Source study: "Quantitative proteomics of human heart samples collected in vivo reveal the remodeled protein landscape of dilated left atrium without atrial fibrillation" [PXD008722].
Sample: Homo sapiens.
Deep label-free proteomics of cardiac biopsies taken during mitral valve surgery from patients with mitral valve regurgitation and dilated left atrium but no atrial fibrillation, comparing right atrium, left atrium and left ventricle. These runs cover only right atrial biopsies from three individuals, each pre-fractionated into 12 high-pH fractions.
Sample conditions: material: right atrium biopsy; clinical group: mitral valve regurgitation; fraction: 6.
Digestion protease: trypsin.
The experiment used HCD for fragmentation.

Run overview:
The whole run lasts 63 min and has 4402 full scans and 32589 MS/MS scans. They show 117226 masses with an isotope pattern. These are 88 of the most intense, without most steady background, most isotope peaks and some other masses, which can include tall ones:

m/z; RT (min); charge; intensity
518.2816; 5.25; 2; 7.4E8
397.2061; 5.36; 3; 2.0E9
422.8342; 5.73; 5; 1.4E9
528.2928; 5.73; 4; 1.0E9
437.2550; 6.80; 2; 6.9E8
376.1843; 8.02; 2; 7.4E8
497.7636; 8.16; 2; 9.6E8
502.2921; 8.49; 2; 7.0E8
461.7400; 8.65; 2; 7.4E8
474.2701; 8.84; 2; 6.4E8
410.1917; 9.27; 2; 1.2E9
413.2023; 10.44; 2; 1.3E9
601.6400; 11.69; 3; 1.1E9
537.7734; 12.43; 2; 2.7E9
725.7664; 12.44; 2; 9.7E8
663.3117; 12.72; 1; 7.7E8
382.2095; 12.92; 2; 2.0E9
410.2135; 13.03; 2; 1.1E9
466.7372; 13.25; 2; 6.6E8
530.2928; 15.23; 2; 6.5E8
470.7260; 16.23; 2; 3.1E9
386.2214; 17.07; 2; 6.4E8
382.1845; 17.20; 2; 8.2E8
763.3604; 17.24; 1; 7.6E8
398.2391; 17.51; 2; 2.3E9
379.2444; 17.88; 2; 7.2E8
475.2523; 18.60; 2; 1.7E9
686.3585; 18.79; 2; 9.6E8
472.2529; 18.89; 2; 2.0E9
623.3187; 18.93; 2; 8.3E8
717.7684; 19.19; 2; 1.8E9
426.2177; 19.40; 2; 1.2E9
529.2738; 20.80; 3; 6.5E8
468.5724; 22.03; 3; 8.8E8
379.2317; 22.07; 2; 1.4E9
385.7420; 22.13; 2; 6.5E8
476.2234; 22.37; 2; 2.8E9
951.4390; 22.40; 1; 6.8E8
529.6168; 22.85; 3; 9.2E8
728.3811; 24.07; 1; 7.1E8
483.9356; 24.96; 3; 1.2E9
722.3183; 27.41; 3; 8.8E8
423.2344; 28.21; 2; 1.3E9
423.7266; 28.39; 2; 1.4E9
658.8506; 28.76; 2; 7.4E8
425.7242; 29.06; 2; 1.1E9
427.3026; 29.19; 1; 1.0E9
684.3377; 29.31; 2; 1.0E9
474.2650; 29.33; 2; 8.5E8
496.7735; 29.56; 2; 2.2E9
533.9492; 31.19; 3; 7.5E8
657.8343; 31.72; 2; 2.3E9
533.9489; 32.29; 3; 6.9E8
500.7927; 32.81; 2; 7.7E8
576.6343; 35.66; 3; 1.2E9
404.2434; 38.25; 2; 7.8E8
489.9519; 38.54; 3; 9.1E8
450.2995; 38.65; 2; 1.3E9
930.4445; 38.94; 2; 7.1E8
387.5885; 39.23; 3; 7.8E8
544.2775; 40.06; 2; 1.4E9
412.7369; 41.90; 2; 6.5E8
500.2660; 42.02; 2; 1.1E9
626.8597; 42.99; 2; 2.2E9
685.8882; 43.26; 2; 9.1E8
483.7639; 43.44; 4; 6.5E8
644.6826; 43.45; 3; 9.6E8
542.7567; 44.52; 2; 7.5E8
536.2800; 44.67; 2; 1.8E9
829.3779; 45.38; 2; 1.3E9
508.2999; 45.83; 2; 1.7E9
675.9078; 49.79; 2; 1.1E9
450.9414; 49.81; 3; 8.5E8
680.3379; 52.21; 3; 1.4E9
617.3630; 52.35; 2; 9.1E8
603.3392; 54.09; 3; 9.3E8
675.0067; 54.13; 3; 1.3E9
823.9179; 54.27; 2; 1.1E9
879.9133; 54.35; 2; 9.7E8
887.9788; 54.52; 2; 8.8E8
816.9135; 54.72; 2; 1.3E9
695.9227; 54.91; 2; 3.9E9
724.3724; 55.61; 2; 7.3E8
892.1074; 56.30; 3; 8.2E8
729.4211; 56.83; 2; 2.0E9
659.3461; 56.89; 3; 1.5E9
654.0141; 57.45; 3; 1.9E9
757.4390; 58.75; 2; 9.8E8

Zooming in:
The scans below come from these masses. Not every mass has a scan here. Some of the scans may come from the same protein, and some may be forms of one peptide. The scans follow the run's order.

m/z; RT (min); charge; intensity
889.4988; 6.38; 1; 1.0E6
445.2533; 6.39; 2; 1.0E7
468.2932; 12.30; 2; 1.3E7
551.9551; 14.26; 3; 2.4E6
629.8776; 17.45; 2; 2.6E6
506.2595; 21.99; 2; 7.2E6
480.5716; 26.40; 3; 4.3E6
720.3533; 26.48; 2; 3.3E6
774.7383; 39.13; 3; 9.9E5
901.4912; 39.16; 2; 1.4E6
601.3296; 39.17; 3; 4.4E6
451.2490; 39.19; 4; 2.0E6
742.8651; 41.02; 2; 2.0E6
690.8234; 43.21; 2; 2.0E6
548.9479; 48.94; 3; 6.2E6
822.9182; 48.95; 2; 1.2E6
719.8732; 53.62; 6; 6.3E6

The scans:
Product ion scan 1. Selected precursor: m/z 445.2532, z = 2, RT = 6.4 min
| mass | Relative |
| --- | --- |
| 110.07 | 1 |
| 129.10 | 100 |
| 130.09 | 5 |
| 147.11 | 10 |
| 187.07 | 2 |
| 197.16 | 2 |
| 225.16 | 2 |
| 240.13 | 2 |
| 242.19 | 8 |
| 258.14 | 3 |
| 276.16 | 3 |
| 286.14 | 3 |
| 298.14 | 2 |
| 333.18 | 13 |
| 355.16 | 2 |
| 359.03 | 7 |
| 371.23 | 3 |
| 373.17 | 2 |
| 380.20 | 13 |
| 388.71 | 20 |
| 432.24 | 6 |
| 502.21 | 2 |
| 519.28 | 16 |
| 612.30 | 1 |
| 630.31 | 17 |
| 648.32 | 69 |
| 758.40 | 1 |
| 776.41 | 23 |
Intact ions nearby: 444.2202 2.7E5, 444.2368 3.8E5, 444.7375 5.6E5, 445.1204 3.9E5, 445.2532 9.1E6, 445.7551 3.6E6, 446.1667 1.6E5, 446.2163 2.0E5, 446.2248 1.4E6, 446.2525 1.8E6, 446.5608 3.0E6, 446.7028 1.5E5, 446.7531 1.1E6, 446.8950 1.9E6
Assigned peaks:
147.11 → y1 +K
276.16 → y2 +E
333.18 → y3 +G
432.24 → y4 +V
519.28 → y5 +S
648.32 → y6 +E
776.41 → y7 +K
388.71 → y7^2
242.19 → b2 +LK
371.23 → b3 +E
129.10 → y1-H2O
130.09 → y1-NH3
258.14 → y2-H2O
630.31 → y6-H2O
758.40 → y7-H2O
380.20 → y7-NH3^2
225.16 → b2-NH3
187.07 → int(GE)
286.14 → int(VGE)
373.17 → int(ESVG)
First choice: LKESVGEK (almost certain, 99%)

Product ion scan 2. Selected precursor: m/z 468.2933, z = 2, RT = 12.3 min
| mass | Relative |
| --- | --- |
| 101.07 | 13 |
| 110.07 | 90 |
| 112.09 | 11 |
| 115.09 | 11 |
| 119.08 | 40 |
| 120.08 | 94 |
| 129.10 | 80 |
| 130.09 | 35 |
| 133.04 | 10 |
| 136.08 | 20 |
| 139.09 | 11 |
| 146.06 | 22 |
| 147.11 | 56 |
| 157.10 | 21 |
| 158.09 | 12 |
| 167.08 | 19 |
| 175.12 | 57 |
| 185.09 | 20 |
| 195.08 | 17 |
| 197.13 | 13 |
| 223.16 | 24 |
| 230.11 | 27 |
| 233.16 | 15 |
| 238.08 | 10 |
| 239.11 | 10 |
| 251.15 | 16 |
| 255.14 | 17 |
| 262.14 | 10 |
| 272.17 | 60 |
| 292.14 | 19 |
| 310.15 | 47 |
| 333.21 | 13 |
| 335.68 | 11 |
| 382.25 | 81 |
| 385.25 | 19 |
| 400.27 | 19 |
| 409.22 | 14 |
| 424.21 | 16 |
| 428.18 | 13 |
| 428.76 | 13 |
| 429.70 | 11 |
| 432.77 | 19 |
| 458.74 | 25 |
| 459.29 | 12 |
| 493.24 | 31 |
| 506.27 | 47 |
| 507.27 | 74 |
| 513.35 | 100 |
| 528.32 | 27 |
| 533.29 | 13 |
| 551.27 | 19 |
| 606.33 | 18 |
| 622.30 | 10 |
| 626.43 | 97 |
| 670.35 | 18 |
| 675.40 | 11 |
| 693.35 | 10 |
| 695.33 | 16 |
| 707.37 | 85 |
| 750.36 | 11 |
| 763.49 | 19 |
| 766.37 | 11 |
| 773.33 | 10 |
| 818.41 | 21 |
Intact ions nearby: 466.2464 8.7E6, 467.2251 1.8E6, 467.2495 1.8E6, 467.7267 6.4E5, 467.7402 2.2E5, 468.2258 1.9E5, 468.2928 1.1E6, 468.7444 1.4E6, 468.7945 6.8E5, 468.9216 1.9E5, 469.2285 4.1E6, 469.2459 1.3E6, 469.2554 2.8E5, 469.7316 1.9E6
Assigned peaks:
175.12 → y1 +R
272.17 → y2 +P
385.25 → y3 +L
513.35 → y4 +K
626.43 → y5 +I
763.49 → y6 +H
382.25 → y6^2
432.77 → y7^2 +T
310.15 → b3 +ATH
158.09 → y1-NH3
255.14 → y2-NH3
292.14 → b3-H2O
459.29 → precursor-H2O^2
110.07 → Imm-H
112.09 → Imm-R-NH3
First choice: ATHIKLPR (almost certain, 99%)

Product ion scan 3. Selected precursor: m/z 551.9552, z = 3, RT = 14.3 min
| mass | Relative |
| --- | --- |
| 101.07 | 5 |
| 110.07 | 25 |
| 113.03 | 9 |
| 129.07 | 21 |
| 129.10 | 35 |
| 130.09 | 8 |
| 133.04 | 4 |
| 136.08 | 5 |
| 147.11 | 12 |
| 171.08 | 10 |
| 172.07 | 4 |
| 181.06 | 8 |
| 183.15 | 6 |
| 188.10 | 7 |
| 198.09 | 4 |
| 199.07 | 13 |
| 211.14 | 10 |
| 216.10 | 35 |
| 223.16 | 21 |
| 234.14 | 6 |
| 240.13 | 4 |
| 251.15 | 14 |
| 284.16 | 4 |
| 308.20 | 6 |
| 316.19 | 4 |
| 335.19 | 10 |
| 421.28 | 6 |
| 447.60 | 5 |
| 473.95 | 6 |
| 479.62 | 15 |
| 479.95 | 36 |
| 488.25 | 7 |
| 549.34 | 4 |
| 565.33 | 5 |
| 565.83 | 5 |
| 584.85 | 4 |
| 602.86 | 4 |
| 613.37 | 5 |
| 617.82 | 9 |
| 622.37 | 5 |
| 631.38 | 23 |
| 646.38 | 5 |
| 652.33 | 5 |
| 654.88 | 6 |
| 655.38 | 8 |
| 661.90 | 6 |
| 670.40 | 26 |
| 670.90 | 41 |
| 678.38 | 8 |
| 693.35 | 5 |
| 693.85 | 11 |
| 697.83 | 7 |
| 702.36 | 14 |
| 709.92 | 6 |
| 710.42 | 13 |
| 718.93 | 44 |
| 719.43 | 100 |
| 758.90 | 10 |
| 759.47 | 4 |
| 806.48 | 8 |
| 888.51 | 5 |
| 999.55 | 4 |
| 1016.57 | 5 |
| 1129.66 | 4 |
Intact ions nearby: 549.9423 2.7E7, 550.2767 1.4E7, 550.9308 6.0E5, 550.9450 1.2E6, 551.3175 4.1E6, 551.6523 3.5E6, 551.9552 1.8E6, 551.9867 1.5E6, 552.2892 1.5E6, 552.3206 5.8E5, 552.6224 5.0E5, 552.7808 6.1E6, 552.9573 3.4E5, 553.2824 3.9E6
Assigned peaks:
147.11 → y1 +K
702.36 → y11^2
758.90 → y12^2 +I
251.15 → b2 +HI
617.82 → b10^2
697.83 → b11^2 +C(cam)
129.10 → y1-H2O
130.09 → y1-NH3
693.35 → y11-H2O^2
693.85 → y11-NH3^2
488.25 → b8-H2O^2
223.16 → a2
101.07 → Imm-Q
110.07 → Imm-H
133.04 → Imm-C(cam)
First choice: HIQQTNDRLQC(cam)IK (highly likely, 90%)

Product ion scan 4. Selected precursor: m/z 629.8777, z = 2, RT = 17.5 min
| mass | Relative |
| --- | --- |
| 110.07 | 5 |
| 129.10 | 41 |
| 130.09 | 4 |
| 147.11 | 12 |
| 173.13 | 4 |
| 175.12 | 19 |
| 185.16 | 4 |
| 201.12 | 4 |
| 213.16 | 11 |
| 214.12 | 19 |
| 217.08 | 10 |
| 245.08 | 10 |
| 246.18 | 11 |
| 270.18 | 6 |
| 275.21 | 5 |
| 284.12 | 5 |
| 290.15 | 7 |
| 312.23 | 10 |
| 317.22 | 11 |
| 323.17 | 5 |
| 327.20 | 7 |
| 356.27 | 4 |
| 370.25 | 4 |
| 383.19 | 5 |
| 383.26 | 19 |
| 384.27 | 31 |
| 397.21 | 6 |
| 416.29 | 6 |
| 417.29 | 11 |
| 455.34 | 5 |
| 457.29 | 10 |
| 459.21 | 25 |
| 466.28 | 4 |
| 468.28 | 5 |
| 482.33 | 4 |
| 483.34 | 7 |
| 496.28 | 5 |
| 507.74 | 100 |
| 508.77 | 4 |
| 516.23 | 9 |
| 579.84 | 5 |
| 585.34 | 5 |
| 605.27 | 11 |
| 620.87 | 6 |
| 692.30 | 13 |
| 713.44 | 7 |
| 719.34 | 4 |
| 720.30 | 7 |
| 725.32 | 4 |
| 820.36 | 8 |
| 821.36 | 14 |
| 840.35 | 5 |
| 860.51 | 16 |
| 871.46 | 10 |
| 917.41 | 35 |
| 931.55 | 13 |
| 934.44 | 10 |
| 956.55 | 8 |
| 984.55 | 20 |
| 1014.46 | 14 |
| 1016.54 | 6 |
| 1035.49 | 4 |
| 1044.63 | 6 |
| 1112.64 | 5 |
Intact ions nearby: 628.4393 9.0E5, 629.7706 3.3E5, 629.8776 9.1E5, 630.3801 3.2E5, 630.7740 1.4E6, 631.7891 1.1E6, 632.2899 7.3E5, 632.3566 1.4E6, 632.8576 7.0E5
Assigned peaks:
175.12 → y1 +R
457.29 → y4 +PGK
585.34 → y5 +Q
713.44 → y6 +K
860.51 → y7 +F
931.55 → y8 +A
466.28 → y8^2
1044.63 → y9 +L
579.84 → y10^2 +N
214.12 → b2 +VN
327.20 → b3 +L
First choice: VNLAFKQPGKR as its M+1 isotope (almost certain, 99%)

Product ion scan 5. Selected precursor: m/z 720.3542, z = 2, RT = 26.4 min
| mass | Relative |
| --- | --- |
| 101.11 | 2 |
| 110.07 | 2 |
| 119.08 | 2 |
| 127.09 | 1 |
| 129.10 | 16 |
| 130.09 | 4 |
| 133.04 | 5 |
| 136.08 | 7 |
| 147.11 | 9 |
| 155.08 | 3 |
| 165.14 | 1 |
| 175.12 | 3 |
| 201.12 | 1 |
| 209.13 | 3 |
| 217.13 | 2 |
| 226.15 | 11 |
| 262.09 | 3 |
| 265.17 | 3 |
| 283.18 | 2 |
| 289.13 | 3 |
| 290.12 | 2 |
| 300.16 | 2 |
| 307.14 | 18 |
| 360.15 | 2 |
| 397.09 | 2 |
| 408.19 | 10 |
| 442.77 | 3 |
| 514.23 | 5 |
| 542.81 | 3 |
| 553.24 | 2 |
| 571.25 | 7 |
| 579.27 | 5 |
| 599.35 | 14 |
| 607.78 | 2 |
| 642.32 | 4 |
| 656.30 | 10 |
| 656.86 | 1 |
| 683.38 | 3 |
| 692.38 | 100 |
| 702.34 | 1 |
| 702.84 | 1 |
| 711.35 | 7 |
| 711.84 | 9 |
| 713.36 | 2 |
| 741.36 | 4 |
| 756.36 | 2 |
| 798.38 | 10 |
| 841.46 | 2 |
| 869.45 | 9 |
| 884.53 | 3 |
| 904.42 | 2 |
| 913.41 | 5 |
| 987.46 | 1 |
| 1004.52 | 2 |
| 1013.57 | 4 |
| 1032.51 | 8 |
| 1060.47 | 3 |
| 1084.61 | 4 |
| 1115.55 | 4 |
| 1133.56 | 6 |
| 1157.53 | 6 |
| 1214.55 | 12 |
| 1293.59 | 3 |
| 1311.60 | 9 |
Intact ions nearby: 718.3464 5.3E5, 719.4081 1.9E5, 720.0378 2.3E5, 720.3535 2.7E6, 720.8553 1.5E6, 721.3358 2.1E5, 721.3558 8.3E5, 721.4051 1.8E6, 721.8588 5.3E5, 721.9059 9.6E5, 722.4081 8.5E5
Assigned peaks:
147.11 → y1 +K
307.14 → y2 +C(cam)
408.19 → y3 +T
571.25 → y4 +Y
741.36 → y6 +GI
798.38 → y7 +G
913.41 → y8 +D
1060.47 → y9 +F
1157.53 → y10 +P
579.27 → y10^2
1214.55 → y11 +G
607.78 → y11^2
1311.60 → y12 +P
656.30 → y12^2
226.15 → b2 +KP
283.18 → b3 +G
642.32 → b6 +PFD
756.36 → b8 +GG
869.45 → b9 +I
1032.51 → b10 +Y
1133.56 → b11 +T
1293.59 → b12 +C(cam)
129.10 → y1-H2O
130.09 → y1-NH3
289.13 → y2-H2O
290.12 → y2-NH3
553.24 → y4-H2O
209.13 → b2-NH3
265.17 → b3-H2O
1115.55 → b11-H2O
101.11 → a1
841.46 → a9
1004.52 → a10
711.35 → precursor-H2O^2
711.84 → precursor-NH3^2
127.09 → int(PG-CO)
155.08 → int(PG)
262.09 → int(TC(cam))
360.15 → int(PFD)
514.23 → int(PGPFD)
133.04 → Imm-C(cam)
136.08 → Imm-Y
First choice: KPGPFDGGIYTC(cam)K (almost certain, 99%)

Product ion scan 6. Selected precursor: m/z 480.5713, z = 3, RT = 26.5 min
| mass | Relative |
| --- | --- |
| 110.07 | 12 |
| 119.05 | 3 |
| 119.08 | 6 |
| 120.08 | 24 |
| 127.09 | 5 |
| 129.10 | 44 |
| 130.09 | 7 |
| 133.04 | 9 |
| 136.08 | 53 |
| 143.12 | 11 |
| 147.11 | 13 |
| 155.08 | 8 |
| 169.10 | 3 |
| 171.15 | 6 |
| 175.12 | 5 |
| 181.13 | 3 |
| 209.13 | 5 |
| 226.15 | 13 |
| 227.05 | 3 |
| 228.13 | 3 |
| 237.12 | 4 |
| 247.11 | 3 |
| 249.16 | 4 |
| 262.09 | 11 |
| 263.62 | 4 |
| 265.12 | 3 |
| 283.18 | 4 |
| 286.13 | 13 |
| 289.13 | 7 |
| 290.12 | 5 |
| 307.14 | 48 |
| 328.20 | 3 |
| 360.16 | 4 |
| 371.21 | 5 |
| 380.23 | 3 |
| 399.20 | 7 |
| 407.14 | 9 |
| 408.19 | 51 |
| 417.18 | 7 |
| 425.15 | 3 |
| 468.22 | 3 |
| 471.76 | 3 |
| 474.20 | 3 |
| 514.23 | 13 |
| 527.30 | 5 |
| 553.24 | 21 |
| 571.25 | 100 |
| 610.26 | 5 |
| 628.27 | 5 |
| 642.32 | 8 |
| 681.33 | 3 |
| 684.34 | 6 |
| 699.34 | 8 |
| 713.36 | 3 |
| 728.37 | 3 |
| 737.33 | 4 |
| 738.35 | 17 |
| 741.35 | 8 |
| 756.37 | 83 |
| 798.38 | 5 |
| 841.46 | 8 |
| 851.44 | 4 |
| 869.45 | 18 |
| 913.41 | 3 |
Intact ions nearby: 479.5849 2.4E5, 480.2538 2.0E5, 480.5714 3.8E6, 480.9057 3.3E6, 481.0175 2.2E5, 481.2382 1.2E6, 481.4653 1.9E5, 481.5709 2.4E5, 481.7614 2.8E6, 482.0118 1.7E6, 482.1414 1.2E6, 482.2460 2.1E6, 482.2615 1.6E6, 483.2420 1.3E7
Same neutral mass as scan 5, at another charge and at about the same time. The peaks in common include scan 5's b8, b9, y1, y2, y3, y4, y7 and y8.
Assigned peaks:
147.11 → y1 +K
307.14 → y2 +C(cam)
408.19 → y3 +T
571.25 → y4 +Y
286.13 → y4^2
684.34 → y5 +I
798.38 → y7 +GG
913.41 → y8 +D
226.15 → b2 +KP
283.18 → b3 +G
380.23 → b4 +P
527.30 → b5 +F
642.32 → b6 +D
699.34 → b7 +G
756.37 → b8 +G
869.45 → b9 +I
129.10 → y1-H2O
130.09 → y1-NH3
289.13 → y2-H2O
290.12 → y2-NH3
553.24 → y4-H2O
209.13 → b2-NH3
681.33 → b7-H2O
738.35 → b8-H2O
851.44 → b9-H2O
728.37 → a8
841.46 → a9
127.09 → int(PG-CO)
155.08 → int(PG)
228.13 → int(GGI)
237.12 → int(YT-CO)
247.11 → int(YT-H2O)
262.09 → int(TC(cam))
265.12 → int(YT)
360.16 → int(PFD)
399.20 → int(PGPF)
407.14 → int(YTC(cam)-H2O)
417.18 → int(GPFD)
425.15 → int(YTC(cam))
474.20 → int(PFDGG)
514.23 → int(PGPFD)
120.08 → Imm-F
133.04 → Imm-C(cam)
136.08 → Imm-Y
First choice: KPGPFDGGIYTC(cam)K (almost certain, 99%)

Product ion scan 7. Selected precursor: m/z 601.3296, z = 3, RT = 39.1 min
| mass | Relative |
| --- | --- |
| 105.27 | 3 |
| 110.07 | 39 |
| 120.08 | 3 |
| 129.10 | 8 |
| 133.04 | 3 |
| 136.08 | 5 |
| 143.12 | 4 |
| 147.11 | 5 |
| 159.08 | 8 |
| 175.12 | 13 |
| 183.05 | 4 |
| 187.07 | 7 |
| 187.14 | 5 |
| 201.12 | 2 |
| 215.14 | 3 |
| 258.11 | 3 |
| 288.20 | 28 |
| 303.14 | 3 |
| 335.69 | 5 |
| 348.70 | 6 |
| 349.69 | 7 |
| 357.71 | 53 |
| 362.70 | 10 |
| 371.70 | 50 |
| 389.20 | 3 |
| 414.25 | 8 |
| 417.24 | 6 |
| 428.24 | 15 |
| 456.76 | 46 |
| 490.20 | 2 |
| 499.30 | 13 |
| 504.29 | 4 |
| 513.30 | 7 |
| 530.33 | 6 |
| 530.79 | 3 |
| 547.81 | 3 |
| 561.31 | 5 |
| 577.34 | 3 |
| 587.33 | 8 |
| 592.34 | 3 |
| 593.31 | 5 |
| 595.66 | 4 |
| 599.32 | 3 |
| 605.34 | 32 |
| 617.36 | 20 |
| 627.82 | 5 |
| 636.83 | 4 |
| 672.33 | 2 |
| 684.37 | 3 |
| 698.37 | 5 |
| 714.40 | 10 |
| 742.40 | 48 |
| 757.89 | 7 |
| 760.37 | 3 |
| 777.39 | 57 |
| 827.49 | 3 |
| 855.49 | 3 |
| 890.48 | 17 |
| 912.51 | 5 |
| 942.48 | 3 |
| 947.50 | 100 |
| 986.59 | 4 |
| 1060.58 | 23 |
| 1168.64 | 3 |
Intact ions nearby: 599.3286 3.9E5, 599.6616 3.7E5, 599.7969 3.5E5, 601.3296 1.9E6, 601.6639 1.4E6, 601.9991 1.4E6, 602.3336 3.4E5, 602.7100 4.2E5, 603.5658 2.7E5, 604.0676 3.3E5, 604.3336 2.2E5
Assigned peaks:
175.12 → y1 +R
288.20 → y2 +I
417.24 → y3 +E
530.33 → y4 +L
617.36 → y5 +S
777.39 → y6 +C(cam)
389.20 → y6^2
890.48 → y7 +I
947.50 → y8 +G
1060.58 → y9 +L
530.79 → y9^2
599.32 → y10^2 +H
504.29 → b4
605.34 → b5 +T
742.40 → b6 +H
371.70 → b6^2
855.49 → b7 +L
428.24 → b7^2
912.51 → b8 +G
456.76 → b8^2
513.30 → b9^2 +I
593.31 → b10^2 +C(cam)
636.83 → b11^2 +S
757.89 → b13^2 +LE
760.37 → y6-NH3
303.14 → b2-NH3
587.33 → b5-H2O
362.70 → b6-H2O^2
627.82 → b11-H2O^2
684.37 → b12-H2O^2
577.34 → a5
714.40 → a6
827.49 → a7
595.66 → precursor-NH3^3
187.14 → int(LT-CO)
201.12 → int(SL)
215.14 → int(LT)
490.20 → int(C(cam)SLE)
110.07 → Imm-H
133.04 → Imm-C(cam)
136.08 → Imm-Y
First choice: YRALTHLGIC(cam)SLEIR (almost certain, 99%)

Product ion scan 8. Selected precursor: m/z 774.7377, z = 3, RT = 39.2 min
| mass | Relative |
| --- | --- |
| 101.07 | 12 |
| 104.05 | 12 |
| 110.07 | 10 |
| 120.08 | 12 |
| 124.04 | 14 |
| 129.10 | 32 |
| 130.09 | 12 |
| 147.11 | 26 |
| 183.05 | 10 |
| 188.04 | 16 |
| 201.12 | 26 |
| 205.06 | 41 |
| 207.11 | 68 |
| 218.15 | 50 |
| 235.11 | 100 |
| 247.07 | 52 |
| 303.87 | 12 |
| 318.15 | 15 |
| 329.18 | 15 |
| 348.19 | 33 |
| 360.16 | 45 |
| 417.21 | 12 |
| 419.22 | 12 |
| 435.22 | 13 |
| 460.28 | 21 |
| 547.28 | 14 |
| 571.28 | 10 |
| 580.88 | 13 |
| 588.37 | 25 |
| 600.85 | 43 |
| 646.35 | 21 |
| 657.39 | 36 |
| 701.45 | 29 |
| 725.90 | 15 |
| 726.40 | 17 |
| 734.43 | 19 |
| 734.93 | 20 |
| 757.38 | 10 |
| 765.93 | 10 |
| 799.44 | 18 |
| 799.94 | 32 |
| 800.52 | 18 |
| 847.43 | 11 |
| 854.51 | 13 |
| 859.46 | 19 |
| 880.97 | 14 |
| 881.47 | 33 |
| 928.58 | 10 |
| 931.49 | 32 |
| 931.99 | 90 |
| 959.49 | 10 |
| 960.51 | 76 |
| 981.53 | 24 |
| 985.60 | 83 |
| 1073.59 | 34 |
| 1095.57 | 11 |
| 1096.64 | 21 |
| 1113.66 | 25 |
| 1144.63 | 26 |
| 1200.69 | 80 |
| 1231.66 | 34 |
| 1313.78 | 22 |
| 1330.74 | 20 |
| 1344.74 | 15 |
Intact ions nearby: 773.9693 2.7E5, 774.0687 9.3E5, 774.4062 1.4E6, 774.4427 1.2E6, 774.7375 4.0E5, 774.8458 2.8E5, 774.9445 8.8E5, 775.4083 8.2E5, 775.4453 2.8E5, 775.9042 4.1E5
Assigned peaks:
147.11 → y1 +K
725.90 → y13^2
799.44 → y14^2 +F
880.97 → y15^2 +Y
931.49 → y16^2 +T
247.07 → b2 +MD
360.16 → b3 +L
129.10 → y1-H2O
130.09 → y1-NH3
104.05 → Imm-M
110.07 → Imm-H
120.08 → Imm-F
726.40 → y13^2 M+1
799.94 → y14^2 M+1
881.47 → y15^2 M+1
931.99 → y16^2 M+1
First choice: MDLVTYFGKRPPGVLHC(cam)TTK as its M+2 isotope (highly likely, 90%)

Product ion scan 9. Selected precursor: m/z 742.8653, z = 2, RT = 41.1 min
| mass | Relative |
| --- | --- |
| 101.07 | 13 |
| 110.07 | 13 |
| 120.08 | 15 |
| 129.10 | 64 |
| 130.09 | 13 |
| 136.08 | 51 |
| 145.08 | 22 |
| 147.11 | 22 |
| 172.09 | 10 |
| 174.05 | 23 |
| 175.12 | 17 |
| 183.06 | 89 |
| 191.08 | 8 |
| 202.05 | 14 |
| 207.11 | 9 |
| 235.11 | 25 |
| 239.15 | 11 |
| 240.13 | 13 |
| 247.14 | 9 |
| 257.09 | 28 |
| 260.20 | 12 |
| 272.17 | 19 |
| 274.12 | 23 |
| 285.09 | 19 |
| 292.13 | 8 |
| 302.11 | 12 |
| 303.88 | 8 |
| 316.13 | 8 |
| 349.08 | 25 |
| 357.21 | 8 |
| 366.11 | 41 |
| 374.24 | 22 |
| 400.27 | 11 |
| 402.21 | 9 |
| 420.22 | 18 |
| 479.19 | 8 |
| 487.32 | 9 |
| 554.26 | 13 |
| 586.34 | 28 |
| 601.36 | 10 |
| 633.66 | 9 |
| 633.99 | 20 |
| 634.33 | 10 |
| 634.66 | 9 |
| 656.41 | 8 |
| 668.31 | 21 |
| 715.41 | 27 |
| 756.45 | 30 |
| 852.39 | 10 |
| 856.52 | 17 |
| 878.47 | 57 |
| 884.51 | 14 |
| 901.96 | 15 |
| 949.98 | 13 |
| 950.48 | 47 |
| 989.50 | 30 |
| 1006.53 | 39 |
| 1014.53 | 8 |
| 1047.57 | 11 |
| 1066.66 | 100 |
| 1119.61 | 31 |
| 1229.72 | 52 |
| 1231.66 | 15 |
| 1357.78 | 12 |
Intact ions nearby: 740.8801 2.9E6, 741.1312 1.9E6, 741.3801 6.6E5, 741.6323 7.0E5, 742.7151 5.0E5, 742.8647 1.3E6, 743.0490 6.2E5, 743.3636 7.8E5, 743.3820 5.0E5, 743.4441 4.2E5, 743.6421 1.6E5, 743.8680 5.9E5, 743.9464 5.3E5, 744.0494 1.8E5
Assigned peaks:
147.11 → y1 +K
260.20 → y2 +L
374.24 → y3 +N
487.32 → y4 +L
601.36 → y5 +N
715.41 → y6 +N
878.47 → y7 +Y
1006.53 → y8 +Q
1119.61 → y9 +I
366.11 → b2 +W(diox)M(ox)
479.19 → b3 +I
129.10 → y1-H2O
130.09 → y1-NH3
357.21 → y3-NH3
989.50 → y8-NH3
302.11 → b2-CH4SO
191.08 → a1
101.07 → Imm-Q
136.08 → Imm-Y
First choice: W(diox)M(ox)IQYNNLNLK (highly likely, 90%)

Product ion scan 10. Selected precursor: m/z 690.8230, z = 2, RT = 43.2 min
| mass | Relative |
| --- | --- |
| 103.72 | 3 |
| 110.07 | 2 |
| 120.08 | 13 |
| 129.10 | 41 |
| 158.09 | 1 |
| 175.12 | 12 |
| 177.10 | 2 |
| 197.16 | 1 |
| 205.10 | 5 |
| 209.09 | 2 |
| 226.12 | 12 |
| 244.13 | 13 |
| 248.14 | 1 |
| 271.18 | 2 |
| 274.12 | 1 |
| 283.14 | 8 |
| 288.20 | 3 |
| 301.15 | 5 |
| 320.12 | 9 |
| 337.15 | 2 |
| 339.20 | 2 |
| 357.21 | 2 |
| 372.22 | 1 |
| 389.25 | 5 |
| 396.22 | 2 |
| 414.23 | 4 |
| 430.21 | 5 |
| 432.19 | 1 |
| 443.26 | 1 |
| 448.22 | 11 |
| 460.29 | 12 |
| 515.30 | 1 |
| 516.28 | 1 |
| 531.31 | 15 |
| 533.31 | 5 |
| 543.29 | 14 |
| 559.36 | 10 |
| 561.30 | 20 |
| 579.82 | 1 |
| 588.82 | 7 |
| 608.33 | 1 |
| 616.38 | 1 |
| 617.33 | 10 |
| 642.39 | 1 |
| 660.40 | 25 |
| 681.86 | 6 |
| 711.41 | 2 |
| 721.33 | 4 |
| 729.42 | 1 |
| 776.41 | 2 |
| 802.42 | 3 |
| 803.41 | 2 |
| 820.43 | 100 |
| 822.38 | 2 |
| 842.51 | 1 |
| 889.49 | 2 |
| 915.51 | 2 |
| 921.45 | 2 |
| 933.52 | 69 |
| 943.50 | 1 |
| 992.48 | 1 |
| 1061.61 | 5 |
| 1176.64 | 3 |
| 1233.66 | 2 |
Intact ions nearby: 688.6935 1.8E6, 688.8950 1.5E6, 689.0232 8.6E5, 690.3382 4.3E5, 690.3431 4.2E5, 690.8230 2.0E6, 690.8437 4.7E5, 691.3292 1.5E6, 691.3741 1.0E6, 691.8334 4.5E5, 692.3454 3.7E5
Assigned peaks: nothing assigned
First choice: not identified

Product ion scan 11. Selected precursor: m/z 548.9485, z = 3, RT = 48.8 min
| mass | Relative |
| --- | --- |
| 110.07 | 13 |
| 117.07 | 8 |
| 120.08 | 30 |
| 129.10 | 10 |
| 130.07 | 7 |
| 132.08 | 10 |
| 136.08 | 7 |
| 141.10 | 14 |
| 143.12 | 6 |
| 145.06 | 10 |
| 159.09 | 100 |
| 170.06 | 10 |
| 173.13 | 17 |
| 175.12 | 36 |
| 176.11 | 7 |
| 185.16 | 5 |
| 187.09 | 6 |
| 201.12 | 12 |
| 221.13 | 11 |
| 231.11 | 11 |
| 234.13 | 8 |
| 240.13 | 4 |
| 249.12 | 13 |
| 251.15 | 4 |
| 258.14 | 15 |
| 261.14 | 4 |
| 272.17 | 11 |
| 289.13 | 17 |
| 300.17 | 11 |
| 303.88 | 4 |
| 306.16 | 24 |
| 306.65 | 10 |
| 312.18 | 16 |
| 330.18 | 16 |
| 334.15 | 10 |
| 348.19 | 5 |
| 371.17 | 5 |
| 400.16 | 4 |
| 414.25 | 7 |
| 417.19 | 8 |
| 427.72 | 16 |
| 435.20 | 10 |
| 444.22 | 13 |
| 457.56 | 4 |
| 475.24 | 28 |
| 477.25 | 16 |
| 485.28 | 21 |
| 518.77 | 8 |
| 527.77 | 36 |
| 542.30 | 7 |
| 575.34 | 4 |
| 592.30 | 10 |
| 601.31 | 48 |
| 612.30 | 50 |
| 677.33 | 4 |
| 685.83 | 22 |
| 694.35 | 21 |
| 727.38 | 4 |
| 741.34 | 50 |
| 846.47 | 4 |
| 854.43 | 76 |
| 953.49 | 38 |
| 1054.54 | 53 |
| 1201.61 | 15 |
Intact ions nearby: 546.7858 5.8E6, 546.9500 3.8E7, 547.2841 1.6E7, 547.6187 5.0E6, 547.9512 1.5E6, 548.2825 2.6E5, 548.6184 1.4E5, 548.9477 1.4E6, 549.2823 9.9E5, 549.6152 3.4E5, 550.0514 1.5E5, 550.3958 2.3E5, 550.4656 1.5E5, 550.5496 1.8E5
Assigned peaks:
175.12 → y1 +R
312.18 → y2 +H
475.24 → y3 +Y
612.30 → y4 +H
306.65 → y4^2
741.34 → y5 +E
371.17 → y5^2
854.43 → y6 +L
427.72 → y6^2
953.49 → y7 +V
477.25 → y7^2
1054.54 → y8 +T
527.77 → y8^2
1201.61 → y9 +F
601.31 → y9^2
694.35 → y10^2 +W
145.06 → b2 +SG
258.14 → b3 +L
444.22 → b4 +W
518.77 → y8-H2O^2
592.30 → y9-H2O^2
685.83 → y10-NH3^2
240.13 → b3-H2O
117.07 → a2
173.13 → int(TV-CO)
201.12 → int(TV)
221.13 → int(FT-CO)
231.11 → int(FT-H2O)
249.12 → int(FT)
272.17 → int(LW-CO)
300.17 → int(LW)
306.16 → int(WF-CO)
330.18 → int(FTV-H2O)
334.15 → int(WF)
348.19 → int(FTV)
417.19 → int(WFT-H2O)
435.20 → int(WFT)
110.07 → Imm-H
120.08 → Imm-F
136.08 → Imm-Y
159.09 → Imm-W
First choice: SGLWFTVLEHYHR (almost certain, 99%)

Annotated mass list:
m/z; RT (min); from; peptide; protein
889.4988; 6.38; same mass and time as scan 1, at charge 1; LKESVGEK; UBXN6
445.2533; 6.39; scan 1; LKESVGEK; UBXN6
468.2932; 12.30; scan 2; ATHIKLPR; MTHFD1
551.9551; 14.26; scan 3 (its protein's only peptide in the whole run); HIQQTNDRLQC(cam)IK; ZMIZ1 (rests on one peptide)
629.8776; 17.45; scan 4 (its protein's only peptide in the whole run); VNLAFKQPGKR as its M+1 isotope; VPS26A (rests on one peptide)
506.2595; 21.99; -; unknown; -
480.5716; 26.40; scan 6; KPGPFDGGIYTC(cam)K; MYBPHL
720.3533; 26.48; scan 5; KPGPFDGGIYTC(cam)K; MYBPHL
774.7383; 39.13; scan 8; MDLVTYFGKRPPGVLHC(cam)TTK as its M+2 isotope; CNP
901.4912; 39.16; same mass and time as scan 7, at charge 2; YRALTHLGIC(cam)SLEIR; MYBPHL
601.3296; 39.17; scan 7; YRALTHLGIC(cam)SLEIR; MYBPHL
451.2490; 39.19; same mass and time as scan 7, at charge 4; YRALTHLGIC(cam)SLEIR; MYBPHL
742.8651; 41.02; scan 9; W(diox)M(ox)IQYNNLNLK; MTHFD1
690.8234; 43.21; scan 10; unknown; -
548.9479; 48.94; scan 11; SGLWFTVLEHYHR; MYBPHL
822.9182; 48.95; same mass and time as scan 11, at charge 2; SGLWFTVLEHYHR; MYBPHL
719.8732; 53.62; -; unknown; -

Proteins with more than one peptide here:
- Scans 2 and 9: 2 peptides of C-1-tetrahydrofolate synthase, cytoplasmic (MTHFD1, P11586). These scans cover residues 67-74 and 303-313 of its 935 residues.
- Scans 5, 6, 7 and 11: 3 peptides of Myosin-binding protein H-like (MYBPHL, A2RUH7). These scans cover residues 189-201 and 307-334 of its 354 residues.